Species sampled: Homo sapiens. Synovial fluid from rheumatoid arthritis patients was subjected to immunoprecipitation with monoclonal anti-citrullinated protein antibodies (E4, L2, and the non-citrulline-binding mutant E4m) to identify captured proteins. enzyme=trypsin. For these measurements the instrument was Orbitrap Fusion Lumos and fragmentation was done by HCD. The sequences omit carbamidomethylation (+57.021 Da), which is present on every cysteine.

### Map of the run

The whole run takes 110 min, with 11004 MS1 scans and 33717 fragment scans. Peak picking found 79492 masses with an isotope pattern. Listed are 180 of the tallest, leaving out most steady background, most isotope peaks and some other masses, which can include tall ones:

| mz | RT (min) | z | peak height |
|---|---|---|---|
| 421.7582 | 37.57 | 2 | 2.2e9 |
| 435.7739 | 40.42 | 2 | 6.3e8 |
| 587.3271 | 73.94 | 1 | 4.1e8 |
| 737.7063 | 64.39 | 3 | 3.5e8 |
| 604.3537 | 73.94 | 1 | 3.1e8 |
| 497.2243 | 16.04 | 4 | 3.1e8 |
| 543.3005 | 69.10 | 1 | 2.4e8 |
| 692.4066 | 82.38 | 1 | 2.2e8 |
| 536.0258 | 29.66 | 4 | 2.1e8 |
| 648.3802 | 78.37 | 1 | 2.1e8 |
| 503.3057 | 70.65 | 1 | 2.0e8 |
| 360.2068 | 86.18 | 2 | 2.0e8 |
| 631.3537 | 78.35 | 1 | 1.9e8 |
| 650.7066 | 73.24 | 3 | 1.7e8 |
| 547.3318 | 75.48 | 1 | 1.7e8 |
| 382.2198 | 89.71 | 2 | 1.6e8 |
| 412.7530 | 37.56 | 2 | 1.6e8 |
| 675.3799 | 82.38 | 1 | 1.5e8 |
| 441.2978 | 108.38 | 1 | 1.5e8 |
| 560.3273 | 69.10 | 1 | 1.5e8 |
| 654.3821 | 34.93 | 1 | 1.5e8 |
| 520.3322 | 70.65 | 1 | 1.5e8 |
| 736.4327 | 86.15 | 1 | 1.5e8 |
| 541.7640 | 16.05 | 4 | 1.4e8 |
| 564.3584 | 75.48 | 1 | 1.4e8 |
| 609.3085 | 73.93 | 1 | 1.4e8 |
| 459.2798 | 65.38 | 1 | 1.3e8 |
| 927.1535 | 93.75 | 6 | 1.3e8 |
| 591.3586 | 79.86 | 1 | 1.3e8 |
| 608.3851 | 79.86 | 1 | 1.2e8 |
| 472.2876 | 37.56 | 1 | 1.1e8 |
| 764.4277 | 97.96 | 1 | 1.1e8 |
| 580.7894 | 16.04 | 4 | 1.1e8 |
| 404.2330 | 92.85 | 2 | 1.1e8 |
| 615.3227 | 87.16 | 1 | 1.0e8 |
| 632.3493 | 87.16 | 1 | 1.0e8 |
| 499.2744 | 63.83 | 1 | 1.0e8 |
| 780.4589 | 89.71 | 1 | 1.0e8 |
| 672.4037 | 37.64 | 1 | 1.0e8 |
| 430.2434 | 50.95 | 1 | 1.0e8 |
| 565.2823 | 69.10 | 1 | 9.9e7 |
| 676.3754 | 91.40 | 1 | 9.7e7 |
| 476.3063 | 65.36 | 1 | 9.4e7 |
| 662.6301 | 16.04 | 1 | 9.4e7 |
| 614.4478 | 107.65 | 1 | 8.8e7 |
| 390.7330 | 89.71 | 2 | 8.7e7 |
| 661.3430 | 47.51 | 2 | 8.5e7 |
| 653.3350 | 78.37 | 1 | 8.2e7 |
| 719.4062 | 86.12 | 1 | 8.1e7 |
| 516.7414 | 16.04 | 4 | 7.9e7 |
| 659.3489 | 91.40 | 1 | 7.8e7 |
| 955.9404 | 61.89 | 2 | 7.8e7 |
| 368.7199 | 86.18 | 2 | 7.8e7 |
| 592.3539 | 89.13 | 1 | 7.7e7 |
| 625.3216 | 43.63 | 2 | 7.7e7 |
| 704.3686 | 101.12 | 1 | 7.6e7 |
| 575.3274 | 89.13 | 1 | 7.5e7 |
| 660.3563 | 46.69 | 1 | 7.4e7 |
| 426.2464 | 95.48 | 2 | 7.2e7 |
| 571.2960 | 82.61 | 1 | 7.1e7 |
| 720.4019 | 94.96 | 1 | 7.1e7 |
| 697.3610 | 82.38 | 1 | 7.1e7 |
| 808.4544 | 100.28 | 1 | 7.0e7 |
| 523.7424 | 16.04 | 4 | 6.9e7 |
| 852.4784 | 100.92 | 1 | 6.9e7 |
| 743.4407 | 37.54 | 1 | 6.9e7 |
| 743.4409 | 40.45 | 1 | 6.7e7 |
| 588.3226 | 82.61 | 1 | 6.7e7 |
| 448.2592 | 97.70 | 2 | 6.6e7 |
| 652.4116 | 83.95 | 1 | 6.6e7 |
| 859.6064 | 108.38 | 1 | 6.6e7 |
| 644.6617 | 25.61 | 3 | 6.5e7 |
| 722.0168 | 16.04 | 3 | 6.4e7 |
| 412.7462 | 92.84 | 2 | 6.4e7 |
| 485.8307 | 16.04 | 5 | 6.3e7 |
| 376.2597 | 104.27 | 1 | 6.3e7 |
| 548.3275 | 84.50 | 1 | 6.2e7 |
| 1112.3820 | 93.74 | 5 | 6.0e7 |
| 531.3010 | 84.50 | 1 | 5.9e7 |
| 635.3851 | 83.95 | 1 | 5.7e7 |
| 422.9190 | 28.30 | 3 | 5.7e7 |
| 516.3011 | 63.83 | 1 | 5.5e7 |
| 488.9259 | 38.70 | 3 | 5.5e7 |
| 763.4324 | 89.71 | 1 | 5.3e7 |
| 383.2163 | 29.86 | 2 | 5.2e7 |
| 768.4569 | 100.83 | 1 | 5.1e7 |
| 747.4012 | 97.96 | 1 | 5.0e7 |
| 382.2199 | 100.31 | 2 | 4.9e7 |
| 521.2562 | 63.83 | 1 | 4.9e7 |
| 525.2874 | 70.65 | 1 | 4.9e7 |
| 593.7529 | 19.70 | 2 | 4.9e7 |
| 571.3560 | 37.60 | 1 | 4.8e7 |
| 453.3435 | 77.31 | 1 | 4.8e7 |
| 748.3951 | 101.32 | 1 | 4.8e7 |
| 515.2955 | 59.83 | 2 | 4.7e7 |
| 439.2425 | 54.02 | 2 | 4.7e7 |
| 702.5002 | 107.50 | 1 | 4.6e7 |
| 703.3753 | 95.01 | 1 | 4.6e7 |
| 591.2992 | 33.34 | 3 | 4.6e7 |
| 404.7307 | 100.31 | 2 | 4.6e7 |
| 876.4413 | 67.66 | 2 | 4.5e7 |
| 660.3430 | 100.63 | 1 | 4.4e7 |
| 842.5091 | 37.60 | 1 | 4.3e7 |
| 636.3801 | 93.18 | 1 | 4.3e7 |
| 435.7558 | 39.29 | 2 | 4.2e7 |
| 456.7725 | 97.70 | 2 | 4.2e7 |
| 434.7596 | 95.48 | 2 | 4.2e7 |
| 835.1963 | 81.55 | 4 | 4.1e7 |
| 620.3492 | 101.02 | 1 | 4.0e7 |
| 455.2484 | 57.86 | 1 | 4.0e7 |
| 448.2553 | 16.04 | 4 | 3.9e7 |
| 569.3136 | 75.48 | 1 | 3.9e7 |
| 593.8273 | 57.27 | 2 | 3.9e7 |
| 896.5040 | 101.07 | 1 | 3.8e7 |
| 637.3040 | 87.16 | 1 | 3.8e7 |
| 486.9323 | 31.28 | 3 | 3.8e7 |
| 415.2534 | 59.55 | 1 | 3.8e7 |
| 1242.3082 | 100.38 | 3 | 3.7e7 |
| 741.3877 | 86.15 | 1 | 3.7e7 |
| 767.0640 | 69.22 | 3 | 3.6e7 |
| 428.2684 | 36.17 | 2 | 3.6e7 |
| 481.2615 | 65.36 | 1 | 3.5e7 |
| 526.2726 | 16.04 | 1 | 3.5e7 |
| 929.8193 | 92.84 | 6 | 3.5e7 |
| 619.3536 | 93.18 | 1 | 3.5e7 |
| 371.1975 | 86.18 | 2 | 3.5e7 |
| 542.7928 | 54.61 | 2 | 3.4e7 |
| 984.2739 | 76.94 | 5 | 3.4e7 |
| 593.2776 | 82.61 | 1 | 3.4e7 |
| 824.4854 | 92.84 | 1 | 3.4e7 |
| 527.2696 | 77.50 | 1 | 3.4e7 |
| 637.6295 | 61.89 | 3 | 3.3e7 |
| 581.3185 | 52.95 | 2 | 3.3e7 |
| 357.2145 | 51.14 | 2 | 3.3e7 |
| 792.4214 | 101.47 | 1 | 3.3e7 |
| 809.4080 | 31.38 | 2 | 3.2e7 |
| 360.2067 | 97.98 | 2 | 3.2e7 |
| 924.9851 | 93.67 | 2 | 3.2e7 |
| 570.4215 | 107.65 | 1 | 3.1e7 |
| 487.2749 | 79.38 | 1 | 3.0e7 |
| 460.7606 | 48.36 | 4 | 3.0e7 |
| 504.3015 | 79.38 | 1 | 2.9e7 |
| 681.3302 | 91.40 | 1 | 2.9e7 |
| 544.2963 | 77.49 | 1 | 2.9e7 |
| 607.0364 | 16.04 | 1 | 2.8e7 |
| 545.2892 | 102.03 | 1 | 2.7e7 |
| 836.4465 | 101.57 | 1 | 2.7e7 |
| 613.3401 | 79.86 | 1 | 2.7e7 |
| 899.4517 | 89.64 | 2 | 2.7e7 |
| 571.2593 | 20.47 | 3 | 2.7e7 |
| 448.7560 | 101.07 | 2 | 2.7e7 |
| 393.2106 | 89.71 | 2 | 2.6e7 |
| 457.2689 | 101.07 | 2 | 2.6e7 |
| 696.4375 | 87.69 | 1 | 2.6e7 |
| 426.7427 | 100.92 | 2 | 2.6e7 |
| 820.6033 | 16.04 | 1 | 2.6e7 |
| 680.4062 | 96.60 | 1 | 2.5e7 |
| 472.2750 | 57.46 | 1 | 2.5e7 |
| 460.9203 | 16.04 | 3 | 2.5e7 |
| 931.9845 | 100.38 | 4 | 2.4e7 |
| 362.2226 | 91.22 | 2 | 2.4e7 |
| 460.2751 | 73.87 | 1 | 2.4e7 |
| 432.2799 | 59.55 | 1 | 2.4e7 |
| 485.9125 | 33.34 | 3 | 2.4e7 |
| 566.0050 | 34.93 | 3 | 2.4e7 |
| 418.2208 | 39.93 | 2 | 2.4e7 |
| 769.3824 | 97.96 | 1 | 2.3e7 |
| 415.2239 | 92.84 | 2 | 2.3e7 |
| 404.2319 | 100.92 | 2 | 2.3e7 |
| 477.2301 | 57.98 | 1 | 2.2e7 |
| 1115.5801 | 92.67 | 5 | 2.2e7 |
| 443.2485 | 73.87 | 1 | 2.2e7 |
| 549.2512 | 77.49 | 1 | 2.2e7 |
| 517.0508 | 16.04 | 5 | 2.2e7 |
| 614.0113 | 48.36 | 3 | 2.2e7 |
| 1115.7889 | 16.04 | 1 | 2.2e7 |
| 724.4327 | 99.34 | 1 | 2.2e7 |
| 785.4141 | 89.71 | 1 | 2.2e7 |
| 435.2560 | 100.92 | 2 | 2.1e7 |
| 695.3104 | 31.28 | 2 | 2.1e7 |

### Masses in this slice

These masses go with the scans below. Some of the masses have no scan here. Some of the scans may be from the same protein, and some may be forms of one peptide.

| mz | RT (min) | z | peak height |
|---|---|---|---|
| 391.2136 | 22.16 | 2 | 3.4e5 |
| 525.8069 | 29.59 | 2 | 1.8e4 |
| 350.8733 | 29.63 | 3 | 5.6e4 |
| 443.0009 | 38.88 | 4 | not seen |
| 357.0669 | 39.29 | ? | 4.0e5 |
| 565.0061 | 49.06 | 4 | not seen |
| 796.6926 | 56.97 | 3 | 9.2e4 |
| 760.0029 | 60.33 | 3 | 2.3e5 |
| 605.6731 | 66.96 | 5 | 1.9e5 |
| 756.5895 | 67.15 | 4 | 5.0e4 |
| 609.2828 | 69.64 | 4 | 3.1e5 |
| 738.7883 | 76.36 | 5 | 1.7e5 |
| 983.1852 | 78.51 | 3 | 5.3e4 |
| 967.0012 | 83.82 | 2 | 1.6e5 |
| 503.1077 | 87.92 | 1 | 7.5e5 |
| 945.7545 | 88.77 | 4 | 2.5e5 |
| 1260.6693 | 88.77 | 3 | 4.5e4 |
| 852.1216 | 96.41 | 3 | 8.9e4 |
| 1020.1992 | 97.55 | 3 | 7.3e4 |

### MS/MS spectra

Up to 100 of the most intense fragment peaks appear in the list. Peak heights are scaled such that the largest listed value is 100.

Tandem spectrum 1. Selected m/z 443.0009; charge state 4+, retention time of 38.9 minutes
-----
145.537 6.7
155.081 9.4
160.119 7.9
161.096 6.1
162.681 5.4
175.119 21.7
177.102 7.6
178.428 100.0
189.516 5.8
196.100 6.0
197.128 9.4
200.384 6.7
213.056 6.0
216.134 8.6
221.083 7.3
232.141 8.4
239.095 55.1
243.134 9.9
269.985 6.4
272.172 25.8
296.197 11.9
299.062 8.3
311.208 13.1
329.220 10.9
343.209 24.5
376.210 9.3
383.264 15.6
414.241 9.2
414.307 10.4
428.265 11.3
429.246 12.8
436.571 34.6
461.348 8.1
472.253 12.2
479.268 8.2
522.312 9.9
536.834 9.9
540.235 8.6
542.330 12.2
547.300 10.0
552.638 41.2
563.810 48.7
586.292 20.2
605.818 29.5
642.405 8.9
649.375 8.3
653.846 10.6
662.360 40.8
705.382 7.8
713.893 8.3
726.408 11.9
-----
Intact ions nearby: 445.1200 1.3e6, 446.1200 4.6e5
Assigned peaks:
m/z 175.12: y1
m/z 272.17: y2
m/z 343.21: y3
m/z 414.24: b12 3+
m/z 428.27: b4-H2O
m/z 429.25: b4-NH3
m/z 472.25: y4
m/z 542.33: b5-NH3
m/z 552.64: y16 3+
m/z 586.29: y6
m/z 605.82: y12 2+
m/z 649.38: b13 2+
m/z 653.85: y13-NH3 2+
m/z 662.36: y13 2+
m/z 705.38: b14-NH3 2+
m/z 713.89: b14 2+
m/z 726.41: y14 2+
Likeliest peptide: IGFKLGVRPSQGGEAPR [99%]
From: Fibronectin (FN1, P02751)

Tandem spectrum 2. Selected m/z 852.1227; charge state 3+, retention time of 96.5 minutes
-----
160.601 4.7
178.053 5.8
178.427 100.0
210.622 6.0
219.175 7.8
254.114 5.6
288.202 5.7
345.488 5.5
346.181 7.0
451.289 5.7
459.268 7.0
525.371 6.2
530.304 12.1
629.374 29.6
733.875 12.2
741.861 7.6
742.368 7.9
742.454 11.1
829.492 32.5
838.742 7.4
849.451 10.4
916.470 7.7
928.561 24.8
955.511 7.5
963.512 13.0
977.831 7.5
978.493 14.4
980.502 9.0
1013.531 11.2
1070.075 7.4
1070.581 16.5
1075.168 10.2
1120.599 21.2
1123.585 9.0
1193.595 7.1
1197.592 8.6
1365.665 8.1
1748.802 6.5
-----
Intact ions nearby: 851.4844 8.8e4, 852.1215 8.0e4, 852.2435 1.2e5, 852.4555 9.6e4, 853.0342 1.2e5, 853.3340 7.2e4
Assigned peaks:
m/z 346.18: y3
m/z 459.27: y4
m/z 530.30: y5
m/z 629.37: y6
m/z 742.45: y7
m/z 829.49: y8
m/z 849.45: y16 2+
m/z 928.56: y9
m/z 1013.53: y19 2+
m/z 1070.08: y20 2+
m/z 1070.58: y20 2+ iso1
m/z 1120.60: y21 2+
Likeliest peptide: NSITLTNLTPGTEYVVSIVALNGR + a sodium ion in place of a proton (+21.982 Da) (site open) [40%]; else another sequence or form [60%]
From: Fibronectin (FN1, P02751), if the peptide is right

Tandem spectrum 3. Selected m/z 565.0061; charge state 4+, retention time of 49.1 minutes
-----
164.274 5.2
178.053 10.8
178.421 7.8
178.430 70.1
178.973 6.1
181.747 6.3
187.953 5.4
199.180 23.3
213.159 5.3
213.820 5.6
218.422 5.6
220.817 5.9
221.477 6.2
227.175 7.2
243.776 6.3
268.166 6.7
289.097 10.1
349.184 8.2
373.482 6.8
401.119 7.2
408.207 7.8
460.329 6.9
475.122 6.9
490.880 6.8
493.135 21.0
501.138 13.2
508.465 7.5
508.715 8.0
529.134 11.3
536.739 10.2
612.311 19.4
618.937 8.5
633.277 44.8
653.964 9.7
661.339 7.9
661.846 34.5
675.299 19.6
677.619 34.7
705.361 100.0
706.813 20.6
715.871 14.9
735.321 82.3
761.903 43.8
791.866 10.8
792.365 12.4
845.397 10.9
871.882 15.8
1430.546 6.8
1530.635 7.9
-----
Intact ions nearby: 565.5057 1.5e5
Assigned peaks:
m/z 199.18: a2
m/z 227.18: b2
m/z 349.18: y3
m/z 508.47: y17 4+
m/z 508.72: y17 4+ iso1
m/z 536.74: y18 4+
m/z 633.28: y11 2+
m/z 675.30: b5
m/z 677.62: y17 3+
m/z 706.81: y12 2+
m/z 735.32: y13 2+
m/z 791.87: y14 2+
m/z 792.37: y14 2+ iso1
m/z 845.40: b7
m/z 871.88: y15 2+
Likeliest peptide: LLCQCLGFGSGHFRCDSSR [90%]
From: Fibronectin (FN1, P02751)

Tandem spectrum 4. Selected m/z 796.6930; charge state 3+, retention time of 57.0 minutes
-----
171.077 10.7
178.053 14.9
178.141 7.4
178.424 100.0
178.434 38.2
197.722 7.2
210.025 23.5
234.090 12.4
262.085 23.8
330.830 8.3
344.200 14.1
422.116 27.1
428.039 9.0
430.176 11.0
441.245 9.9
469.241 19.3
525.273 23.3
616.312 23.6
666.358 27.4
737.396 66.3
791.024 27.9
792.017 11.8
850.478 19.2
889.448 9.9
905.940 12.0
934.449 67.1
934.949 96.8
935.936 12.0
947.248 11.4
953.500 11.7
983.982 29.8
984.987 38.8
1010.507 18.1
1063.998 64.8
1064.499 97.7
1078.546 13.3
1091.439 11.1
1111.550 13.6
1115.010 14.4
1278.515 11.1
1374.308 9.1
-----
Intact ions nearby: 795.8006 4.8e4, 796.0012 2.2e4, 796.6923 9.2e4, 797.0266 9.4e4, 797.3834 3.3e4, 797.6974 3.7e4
Assigned peaks:
m/z 234.09: a2
m/z 262.09: b2
m/z 422.12: b3
m/z 666.36: y5
m/z 737.40: y6
m/z 791.02: p-NH3 3+
m/z 850.48: y7
m/z 905.94: y15 2+
m/z 934.45: y16 2+
m/z 934.95: y16 2+ iso1
m/z 983.98: y17 2+
m/z 1010.51: y8
m/z 1064.00: y18 2+
m/z 1064.50: y18 2+ iso1
m/z 1091.44: b10
m/z 1111.55: y9
Likeliest peptide: CTCVGNGRGEWTCIAYSQLR [99%]
From: Fibronectin (FN1, P02751)

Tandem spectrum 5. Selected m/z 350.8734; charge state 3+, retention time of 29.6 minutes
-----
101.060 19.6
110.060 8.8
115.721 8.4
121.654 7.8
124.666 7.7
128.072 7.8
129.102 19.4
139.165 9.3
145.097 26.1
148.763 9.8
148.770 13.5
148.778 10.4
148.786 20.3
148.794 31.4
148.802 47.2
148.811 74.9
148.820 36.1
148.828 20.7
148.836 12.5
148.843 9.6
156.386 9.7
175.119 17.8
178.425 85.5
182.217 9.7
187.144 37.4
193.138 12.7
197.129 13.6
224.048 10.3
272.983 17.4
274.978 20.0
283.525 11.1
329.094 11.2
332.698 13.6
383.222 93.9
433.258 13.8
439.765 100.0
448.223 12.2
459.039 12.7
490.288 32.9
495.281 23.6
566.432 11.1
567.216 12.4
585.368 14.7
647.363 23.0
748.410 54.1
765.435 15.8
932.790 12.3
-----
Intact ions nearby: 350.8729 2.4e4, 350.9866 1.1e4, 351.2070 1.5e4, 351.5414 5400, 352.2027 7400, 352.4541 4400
Assigned peaks:
m/z 145.10: a2
m/z 175.12: y1
m/z 332.70: y5 2+
m/z 383.22: y6 2+
m/z 433.26: int. YRI
m/z 439.77: y7 2+
m/z 490.29: y8 2+
m/z 647.36: y5-NH3
m/z 748.41: y6-NH3
m/z 765.44: y6
Likeliest peptide: ATITGYRIR [99%]
From: Fibronectin (FN1, P02751)

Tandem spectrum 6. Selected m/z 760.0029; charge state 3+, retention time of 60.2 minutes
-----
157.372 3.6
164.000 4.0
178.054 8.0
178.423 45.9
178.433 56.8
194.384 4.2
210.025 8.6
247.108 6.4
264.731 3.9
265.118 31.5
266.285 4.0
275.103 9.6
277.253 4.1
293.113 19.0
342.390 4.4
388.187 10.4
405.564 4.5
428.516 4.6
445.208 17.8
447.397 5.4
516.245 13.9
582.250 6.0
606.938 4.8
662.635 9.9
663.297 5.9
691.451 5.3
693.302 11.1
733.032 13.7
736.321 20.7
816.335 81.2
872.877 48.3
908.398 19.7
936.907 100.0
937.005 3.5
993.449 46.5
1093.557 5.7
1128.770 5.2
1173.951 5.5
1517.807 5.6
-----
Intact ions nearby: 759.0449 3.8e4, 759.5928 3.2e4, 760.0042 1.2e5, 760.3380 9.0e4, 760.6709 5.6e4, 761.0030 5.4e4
Assigned peaks:
m/z 265.12: a2
m/z 275.10: b2-H2O
m/z 293.11: b2
m/z 388.19: b3-H2O
m/z 445.21: b4-H2O
m/z 516.25: b5-H2O
m/z 662.64: y17 3+
m/z 736.32: y12 2+
m/z 816.34: y13 2+
m/z 872.88: y14 2+
m/z 908.40: y15 2+
m/z 936.91: y16 2+
m/z 993.45: y17 2+
Likeliest peptide: EYLGAICSCTCFGGQRGWR [90%]
From: Fibronectin (FN1, P02751)

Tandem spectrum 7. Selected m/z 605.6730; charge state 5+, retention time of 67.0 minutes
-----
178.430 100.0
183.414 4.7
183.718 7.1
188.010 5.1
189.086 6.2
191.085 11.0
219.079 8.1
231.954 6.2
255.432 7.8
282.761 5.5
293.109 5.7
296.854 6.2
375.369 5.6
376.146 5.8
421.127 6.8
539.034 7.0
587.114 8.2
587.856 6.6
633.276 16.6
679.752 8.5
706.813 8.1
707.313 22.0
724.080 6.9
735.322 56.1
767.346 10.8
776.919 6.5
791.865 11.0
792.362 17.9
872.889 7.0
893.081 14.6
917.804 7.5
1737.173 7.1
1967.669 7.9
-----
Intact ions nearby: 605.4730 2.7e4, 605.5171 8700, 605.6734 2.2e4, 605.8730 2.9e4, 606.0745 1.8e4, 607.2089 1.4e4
Assigned peaks:
m/z 191.09: a2
m/z 219.08: b2
m/z 633.28: y11 2+
m/z 706.81: y12 2+
m/z 707.31: y12 2+ iso1
m/z 735.32: y13 2+
m/z 767.35: b7
m/z 791.87: y14 2+
m/z 792.36: y14 2+ iso1
Likeliest peptide: MSESGFKLLCQCLGFGSGHFRCDSSR via the M+1 peak [60%]; else another sequence or form [40%]
From: Fibronectin (FN1, P02751), if the peptide is right

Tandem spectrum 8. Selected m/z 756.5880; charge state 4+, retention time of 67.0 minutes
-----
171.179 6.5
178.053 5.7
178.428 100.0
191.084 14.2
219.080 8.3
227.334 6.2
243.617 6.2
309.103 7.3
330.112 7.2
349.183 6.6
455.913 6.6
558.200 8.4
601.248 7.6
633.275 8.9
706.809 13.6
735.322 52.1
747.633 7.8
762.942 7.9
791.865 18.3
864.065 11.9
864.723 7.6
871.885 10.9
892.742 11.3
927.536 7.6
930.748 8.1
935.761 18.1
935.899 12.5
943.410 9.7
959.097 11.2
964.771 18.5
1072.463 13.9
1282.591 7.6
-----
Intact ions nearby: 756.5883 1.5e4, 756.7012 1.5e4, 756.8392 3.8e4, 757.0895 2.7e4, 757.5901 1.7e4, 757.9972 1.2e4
Relative to scan 3, the neutral mass is about 766.33 Da heavier. Shared peaks include that scan's y3, y11 2+, y12 2+, y13 2+, y14 2+ and y15 2+.
Assigned peaks:
m/z 191.08: a2
m/z 219.08: b2
m/z 330.11: b3-H2O
m/z 349.18: y3
m/z 633.28: y11 2+
m/z 706.81: y12 2+
m/z 735.32: y13 2+
m/z 791.87: y14 2+
m/z 871.89: y15 2+
m/z 892.74: y23 3+
m/z 935.76: y24 3+
m/z 935.90: y16 2+
m/z 943.41: b17-NH3 2+
m/z 964.77: y25 3+
m/z 1072.46: y18 2+
Likeliest peptide: MSESGFKLLCQCLGFGSGHFRCDSSR [90%]
From: Fibronectin (FN1, P02751)

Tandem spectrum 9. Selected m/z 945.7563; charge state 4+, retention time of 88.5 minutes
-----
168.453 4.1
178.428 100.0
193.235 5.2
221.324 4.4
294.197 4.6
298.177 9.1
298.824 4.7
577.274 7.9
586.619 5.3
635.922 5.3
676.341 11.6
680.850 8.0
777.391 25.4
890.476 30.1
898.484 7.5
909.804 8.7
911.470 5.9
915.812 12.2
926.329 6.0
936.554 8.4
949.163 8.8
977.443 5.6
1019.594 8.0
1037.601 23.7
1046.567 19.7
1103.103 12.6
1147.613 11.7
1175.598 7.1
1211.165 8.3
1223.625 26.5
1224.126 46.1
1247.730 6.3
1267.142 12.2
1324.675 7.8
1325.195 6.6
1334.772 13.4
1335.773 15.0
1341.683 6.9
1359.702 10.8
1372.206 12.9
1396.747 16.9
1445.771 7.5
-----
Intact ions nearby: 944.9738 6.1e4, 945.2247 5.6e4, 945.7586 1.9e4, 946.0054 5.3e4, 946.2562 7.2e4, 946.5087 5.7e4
Assigned peaks:
m/z 298.18: int. VTP
m/z 577.27: y4
m/z 676.34: y5
m/z 777.39: y6
m/z 890.48: y7
m/z 936.55: b9
m/z 1019.59: b10-H2O
m/z 1037.60: b10
m/z 1046.57: y9
m/z 1147.61: y10
m/z 1211.17: b23 2+
m/z 1223.63: y22 2+
m/z 1224.13: y22 2+ iso1
m/z 1247.73: b12
m/z 1267.14: y23 2+
m/z 1334.77: b13
m/z 1335.77: b13 iso1
m/z 1341.68: y12-H2O
m/z 1359.70: y12
m/z 1372.21: y25 2+
m/z 1445.77: b28 2+
Likeliest peptide: DAPIVNKVVTPLSPPTNLHLEANPDTGVLTVSWER [90%]
From: Fibronectin (FN1, P02751)

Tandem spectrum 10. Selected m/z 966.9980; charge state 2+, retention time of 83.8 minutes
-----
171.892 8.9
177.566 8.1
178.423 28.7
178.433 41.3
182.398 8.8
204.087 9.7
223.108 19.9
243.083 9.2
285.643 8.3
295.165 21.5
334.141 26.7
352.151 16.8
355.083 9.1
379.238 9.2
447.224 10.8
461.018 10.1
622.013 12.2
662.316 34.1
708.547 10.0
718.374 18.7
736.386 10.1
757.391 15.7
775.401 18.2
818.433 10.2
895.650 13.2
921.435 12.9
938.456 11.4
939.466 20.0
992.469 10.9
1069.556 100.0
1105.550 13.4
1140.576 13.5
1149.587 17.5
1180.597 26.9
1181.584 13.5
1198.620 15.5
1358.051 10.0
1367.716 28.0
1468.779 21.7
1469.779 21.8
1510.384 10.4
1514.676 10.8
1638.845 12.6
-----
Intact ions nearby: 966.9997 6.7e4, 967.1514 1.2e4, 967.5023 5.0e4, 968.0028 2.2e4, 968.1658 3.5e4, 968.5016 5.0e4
Assigned peaks:
m/z 223.11: a2
m/z 295.17: y2
m/z 334.14: b3-H2O
m/z 352.15: b3
m/z 447.22: b4-H2O
m/z 662.32: int. PGTDYK
m/z 718.37: b7-H2O
m/z 736.39: b7
m/z 1069.56: y9
m/z 1180.60: y10-NH3
m/z 1367.72: y12
m/z 1468.78: y13
m/z 1469.78: y13 iso1
m/z 1638.85: b15
Likeliest peptide: SYTITGLQPGTDYKIYL [90%]
From: Fibronectin (FN1, P02751)

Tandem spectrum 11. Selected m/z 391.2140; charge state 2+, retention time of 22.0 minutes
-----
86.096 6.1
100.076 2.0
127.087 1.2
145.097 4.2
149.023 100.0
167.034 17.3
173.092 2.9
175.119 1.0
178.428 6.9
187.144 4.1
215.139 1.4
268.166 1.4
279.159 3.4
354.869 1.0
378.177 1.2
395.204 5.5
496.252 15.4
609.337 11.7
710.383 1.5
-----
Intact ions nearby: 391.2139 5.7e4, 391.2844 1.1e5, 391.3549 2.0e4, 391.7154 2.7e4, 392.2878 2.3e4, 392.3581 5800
Assigned peaks:
m/z 86.10: immonium L/I
m/z 145.10: a2
m/z 173.09: b2
m/z 175.12: y1
m/z 268.17: b3-H2O
m/z 378.18: y3-NH3
m/z 395.20: y3
m/z 496.25: y4
m/z 609.34: y5
m/z 710.38: y6
Likeliest peptide: ATITGYR [99%]
From: Fibronectin (FN1, P02751)

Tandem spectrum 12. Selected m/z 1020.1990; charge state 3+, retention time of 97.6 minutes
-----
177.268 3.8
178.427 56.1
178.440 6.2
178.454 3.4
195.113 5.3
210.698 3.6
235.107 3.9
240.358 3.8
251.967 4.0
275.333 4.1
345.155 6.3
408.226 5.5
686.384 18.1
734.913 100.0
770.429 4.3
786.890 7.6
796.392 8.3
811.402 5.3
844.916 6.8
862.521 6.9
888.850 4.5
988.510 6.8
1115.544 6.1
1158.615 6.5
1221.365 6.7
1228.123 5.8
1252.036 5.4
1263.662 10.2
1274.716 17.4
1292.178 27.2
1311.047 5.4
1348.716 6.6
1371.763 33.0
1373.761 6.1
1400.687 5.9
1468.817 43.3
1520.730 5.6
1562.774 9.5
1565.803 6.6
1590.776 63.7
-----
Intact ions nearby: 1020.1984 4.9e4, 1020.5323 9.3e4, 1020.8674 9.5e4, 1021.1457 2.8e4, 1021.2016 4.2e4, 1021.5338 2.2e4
Assigned peaks:
m/z 195.11: int. PP
m/z 345.16: b3-H2O
m/z 686.38: y12 2+
m/z 734.91: y13 2+
m/z 770.43: y14 2+
m/z 786.89: b14-H2O 2+
m/z 862.52: y7
m/z 1263.66: y22 2+
m/z 1274.72: y11
m/z 1292.18: y23 2+
m/z 1348.72: y24 2+
m/z 1371.76: y12
m/z 1468.82: y13
m/z 1562.77: a14
m/z 1590.78: b14
Likeliest peptide: FTNIGPDTMRVTWAPPPSIDLTNFLVR [90%]
From: Fibronectin (FN1, P02751)

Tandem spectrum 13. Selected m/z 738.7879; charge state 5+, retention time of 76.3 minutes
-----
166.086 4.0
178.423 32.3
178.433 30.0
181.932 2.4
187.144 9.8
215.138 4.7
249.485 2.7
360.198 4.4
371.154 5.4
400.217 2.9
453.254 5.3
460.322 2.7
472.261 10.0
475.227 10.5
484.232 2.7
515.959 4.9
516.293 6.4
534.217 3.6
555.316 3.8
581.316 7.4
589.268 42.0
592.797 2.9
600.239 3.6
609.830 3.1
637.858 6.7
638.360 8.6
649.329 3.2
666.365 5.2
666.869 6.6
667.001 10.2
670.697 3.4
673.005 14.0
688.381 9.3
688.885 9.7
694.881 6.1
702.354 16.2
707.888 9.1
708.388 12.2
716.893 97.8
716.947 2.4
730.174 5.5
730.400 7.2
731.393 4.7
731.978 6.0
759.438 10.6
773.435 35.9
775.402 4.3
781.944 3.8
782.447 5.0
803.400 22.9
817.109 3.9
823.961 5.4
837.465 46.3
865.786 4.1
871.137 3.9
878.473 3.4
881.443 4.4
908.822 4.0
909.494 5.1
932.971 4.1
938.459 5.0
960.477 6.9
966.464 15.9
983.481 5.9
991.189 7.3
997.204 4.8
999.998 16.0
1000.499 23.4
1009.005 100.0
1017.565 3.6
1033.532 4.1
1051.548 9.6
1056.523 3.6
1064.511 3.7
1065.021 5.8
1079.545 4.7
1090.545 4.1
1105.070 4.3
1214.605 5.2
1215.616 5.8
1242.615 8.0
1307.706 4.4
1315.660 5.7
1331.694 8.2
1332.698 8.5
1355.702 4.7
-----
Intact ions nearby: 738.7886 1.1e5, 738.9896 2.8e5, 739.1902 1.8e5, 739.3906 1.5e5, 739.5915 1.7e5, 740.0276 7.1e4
Assigned peaks:
m/z 187.14: a2
m/z 215.14: b2
m/z 360.20: y3
m/z 371.15: int. PGTD
m/z 400.22: int. TGLQ
m/z 475.23: y4
m/z 515.96: b14 3+
m/z 516.29: b14 3+ iso1
m/z 534.22: int. PGTDY
m/z 555.32: b5
m/z 581.32: b10 2+
m/z 589.27: y5
m/z 637.86: b11 2+
m/z 638.36: b11 2+ iso1
m/z 673.01: y17 3+
m/z 688.38: b12 2+
m/z 688.89: b12 2+ iso1
m/z 702.35: y6
m/z 707.89: b13-H2O 2+
m/z 708.39: b13-H2O 2+ iso1
m/z 716.89: b13 2+
m/z 773.44: b14 2+
m/z 803.40: y7
m/z 837.47: b15 2+
m/z 871.14: b23 3+
m/z 881.44: y14 2+
m/z 908.82: b24 3+
m/z 960.48: y16 2+
m/z 966.46: y8
m/z 1000.00: y17-H2O 2+
m/z 1000.50: y17-NH3 2+
m/z 1009.01: y17 2+
m/z 1064.51: y18-NH3 2+
m/z 1065.02: y18-NH3 2+ iso1
m/z 1079.55: y9
m/z 1242.62: y10
m/z 1355.70: y11
Likeliest peptide: TIKPDVRSYTITGLQPGTDYKIYLYTLNDNAR [99%]
From: Fibronectin (FN1, P02751)

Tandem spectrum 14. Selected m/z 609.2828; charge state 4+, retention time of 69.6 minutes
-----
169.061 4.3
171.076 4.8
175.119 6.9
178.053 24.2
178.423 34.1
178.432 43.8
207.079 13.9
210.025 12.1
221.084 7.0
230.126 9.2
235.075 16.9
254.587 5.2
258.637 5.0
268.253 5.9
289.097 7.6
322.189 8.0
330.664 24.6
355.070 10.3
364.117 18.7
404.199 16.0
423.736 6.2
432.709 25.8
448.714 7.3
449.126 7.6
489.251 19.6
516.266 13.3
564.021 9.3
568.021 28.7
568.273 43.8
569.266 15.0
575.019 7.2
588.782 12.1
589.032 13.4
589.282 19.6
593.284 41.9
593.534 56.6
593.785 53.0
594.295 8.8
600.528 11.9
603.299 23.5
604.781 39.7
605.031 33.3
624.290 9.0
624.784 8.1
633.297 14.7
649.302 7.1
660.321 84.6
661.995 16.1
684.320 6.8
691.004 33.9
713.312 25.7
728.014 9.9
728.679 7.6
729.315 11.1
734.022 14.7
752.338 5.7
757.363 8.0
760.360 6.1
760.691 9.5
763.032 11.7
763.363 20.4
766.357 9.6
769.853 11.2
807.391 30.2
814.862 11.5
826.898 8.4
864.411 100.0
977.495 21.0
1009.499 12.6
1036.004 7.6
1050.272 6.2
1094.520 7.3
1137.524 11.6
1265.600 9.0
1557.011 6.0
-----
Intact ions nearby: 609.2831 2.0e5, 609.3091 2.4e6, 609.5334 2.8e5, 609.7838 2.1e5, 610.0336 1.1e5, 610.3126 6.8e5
Assigned peaks:
m/z 171.08: b2-CH4SO
m/z 175.12: y1
m/z 207.08: a2
m/z 230.13: y3 2+
m/z 235.08: b2
m/z 258.64: y4 2+
m/z 289.10: int. CQ
m/z 322.19: y2
m/z 330.66: y6 2+
m/z 364.12: b3
m/z 404.20: y7 2+
m/z 432.71: y8 2+
m/z 448.71: b8 2+
m/z 449.13: int. CQC
m/z 489.25: y9 2+
m/z 516.27: y4
m/z 569.27: y10 2+
m/z 593.28: p-CH4SO 4+
m/z 593.53: p-CH4SO 4+ iso1
m/z 593.79: p-CH4SO 4+ iso2
m/z 603.30: y5
m/z 604.78: p-H2O 4+
m/z 605.03: p-NH3 4+
m/z 624.29: y11-H2O 2+
m/z 624.78: y11-NH3 2+
m/z 633.30: y11 2+
m/z 649.30: b11 2+
m/z 660.32: y6
m/z 662.00: y17 3+
m/z 691.00: y18 3+
m/z 713.31: y12 2+
m/z 729.32: b12 2+
m/z 734.02: y19 3+
m/z 763.03: y20 3+
m/z 763.36: y20 3+ iso1
m/z 769.85: y13 2+
m/z 807.39: y7
m/z 864.41: y8
m/z 977.50: y9
m/z 1009.50: b9
m/z 1036.00: y18 2+
m/z 1137.52: y10
Likeliest peptide: M(ox)SESGFKLLCQCLGFGSGHFR [99%]
From: Fibronectin (FN1, P02751)

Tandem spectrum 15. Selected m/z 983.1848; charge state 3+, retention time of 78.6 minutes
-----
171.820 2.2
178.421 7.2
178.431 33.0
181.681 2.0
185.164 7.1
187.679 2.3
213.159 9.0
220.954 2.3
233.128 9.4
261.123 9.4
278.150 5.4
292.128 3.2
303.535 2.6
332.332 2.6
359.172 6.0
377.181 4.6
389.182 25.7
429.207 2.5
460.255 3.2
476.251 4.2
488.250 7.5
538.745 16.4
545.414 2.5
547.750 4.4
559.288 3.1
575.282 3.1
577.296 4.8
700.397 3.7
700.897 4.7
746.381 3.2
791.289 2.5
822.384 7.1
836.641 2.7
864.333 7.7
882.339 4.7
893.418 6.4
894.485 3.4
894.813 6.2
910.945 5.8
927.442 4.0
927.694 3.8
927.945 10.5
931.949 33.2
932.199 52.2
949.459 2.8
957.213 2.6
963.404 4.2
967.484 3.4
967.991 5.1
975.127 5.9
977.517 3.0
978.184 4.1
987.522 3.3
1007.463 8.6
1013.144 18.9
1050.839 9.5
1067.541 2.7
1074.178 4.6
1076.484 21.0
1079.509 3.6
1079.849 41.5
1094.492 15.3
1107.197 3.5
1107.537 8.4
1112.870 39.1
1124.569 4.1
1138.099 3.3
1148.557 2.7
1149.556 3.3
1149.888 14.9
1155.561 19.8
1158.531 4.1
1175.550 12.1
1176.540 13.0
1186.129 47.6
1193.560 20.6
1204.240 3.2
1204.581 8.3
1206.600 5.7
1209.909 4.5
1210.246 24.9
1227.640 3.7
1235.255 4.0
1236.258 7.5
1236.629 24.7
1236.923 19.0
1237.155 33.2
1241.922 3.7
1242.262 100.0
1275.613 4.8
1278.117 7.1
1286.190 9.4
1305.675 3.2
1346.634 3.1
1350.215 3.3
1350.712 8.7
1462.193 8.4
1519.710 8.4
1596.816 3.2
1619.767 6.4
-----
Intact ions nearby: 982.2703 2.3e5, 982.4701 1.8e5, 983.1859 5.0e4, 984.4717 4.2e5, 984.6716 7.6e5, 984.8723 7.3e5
Assigned peaks:
m/z 359.17: b3-H2O
m/z 377.18: b3
m/z 476.25: b4
m/z 559.29: b5-H2O
m/z 577.30: b5
m/z 700.40: y12 2+
m/z 700.90: y12 2+ iso1
m/z 977.52: p-NH3 3+
m/z 1186.13: y21 2+
m/z 1227.64: y22-H2O 2+
m/z 1286.19: y23 2+
m/z 1350.22: y24 2+
m/z 1350.71: y24 2+ iso1
Likeliest peptide: FTQVTPTSLSAQWTPPNVQLTGYRVR [60%]; else another sequence or form [40%]
From: Fibronectin (FN1, P02751), if the peptide is right

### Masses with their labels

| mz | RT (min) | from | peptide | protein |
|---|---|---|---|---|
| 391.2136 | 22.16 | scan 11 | ATITGYR | FN1 |
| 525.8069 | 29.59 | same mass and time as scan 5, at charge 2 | ATITGYRIR | FN1 |
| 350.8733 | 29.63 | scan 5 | ATITGYRIR | FN1 |
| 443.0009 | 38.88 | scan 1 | IGFKLGVRPSQGGEAPR | FN1 |
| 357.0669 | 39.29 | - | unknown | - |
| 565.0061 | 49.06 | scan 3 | LLCQCLGFGSGHFRCDSSR | FN1 |
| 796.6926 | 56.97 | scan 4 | CTCVGNGRGEWTCIAYSQLR | FN1 |
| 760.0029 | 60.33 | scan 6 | EYLGAICSCTCFGGQRGWR | FN1 |
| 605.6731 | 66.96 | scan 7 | MSESGFKLLCQCLGFGSGHFRCDSSR via the M+1 peak (uncertain) | FN1, if the peptide is right |
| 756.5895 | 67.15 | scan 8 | MSESGFKLLCQCLGFGSGHFRCDSSR | FN1 |
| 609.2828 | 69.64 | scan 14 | M(ox)SESGFKLLCQCLGFGSGHFR | FN1 |
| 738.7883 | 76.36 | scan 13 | TIKPDVRSYTITGLQPGTDYKIYLYTLNDNAR | FN1 |
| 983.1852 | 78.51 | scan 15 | FTQVTPTSLSAQWTPPNVQLTGYRVR (uncertain) | FN1, if the peptide is right |
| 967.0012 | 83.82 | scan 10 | SYTITGLQPGTDYKIYL | FN1 |
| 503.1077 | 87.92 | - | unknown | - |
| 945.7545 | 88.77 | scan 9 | DAPIVNKVVTPLSPPTNLHLEANPDTGVLTVSWER | FN1 |
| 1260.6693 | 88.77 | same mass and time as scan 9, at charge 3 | DAPIVNKVVTPLSPPTNLHLEANPDTGVLTVSWER | FN1 |
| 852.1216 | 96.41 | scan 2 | NSITLTNLTPGTEYVVSIVALNGR with a sodium ion in place of a proton (+21.982 Da); the site is not settled (only a guess) | FN1, if the peptide is right |
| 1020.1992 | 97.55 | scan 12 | FTNIGPDTMRVTWAPPPSIDLTNFLVR | FN1 |

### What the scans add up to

- Scans 1, 3, 4, 5, 6, 8, 9, 10, 11, 12, 13 and 14: 12 peptides of Fibronectin (FN1, P02751). These scans cover residues 496-515, 1113-1129, 1163-1197, 1366-1392, 1474-1482, 1951-1982, 2315-2340 and 2402-2420 of its 2477 residues. Scans 2, 7 and 15 may belong here too.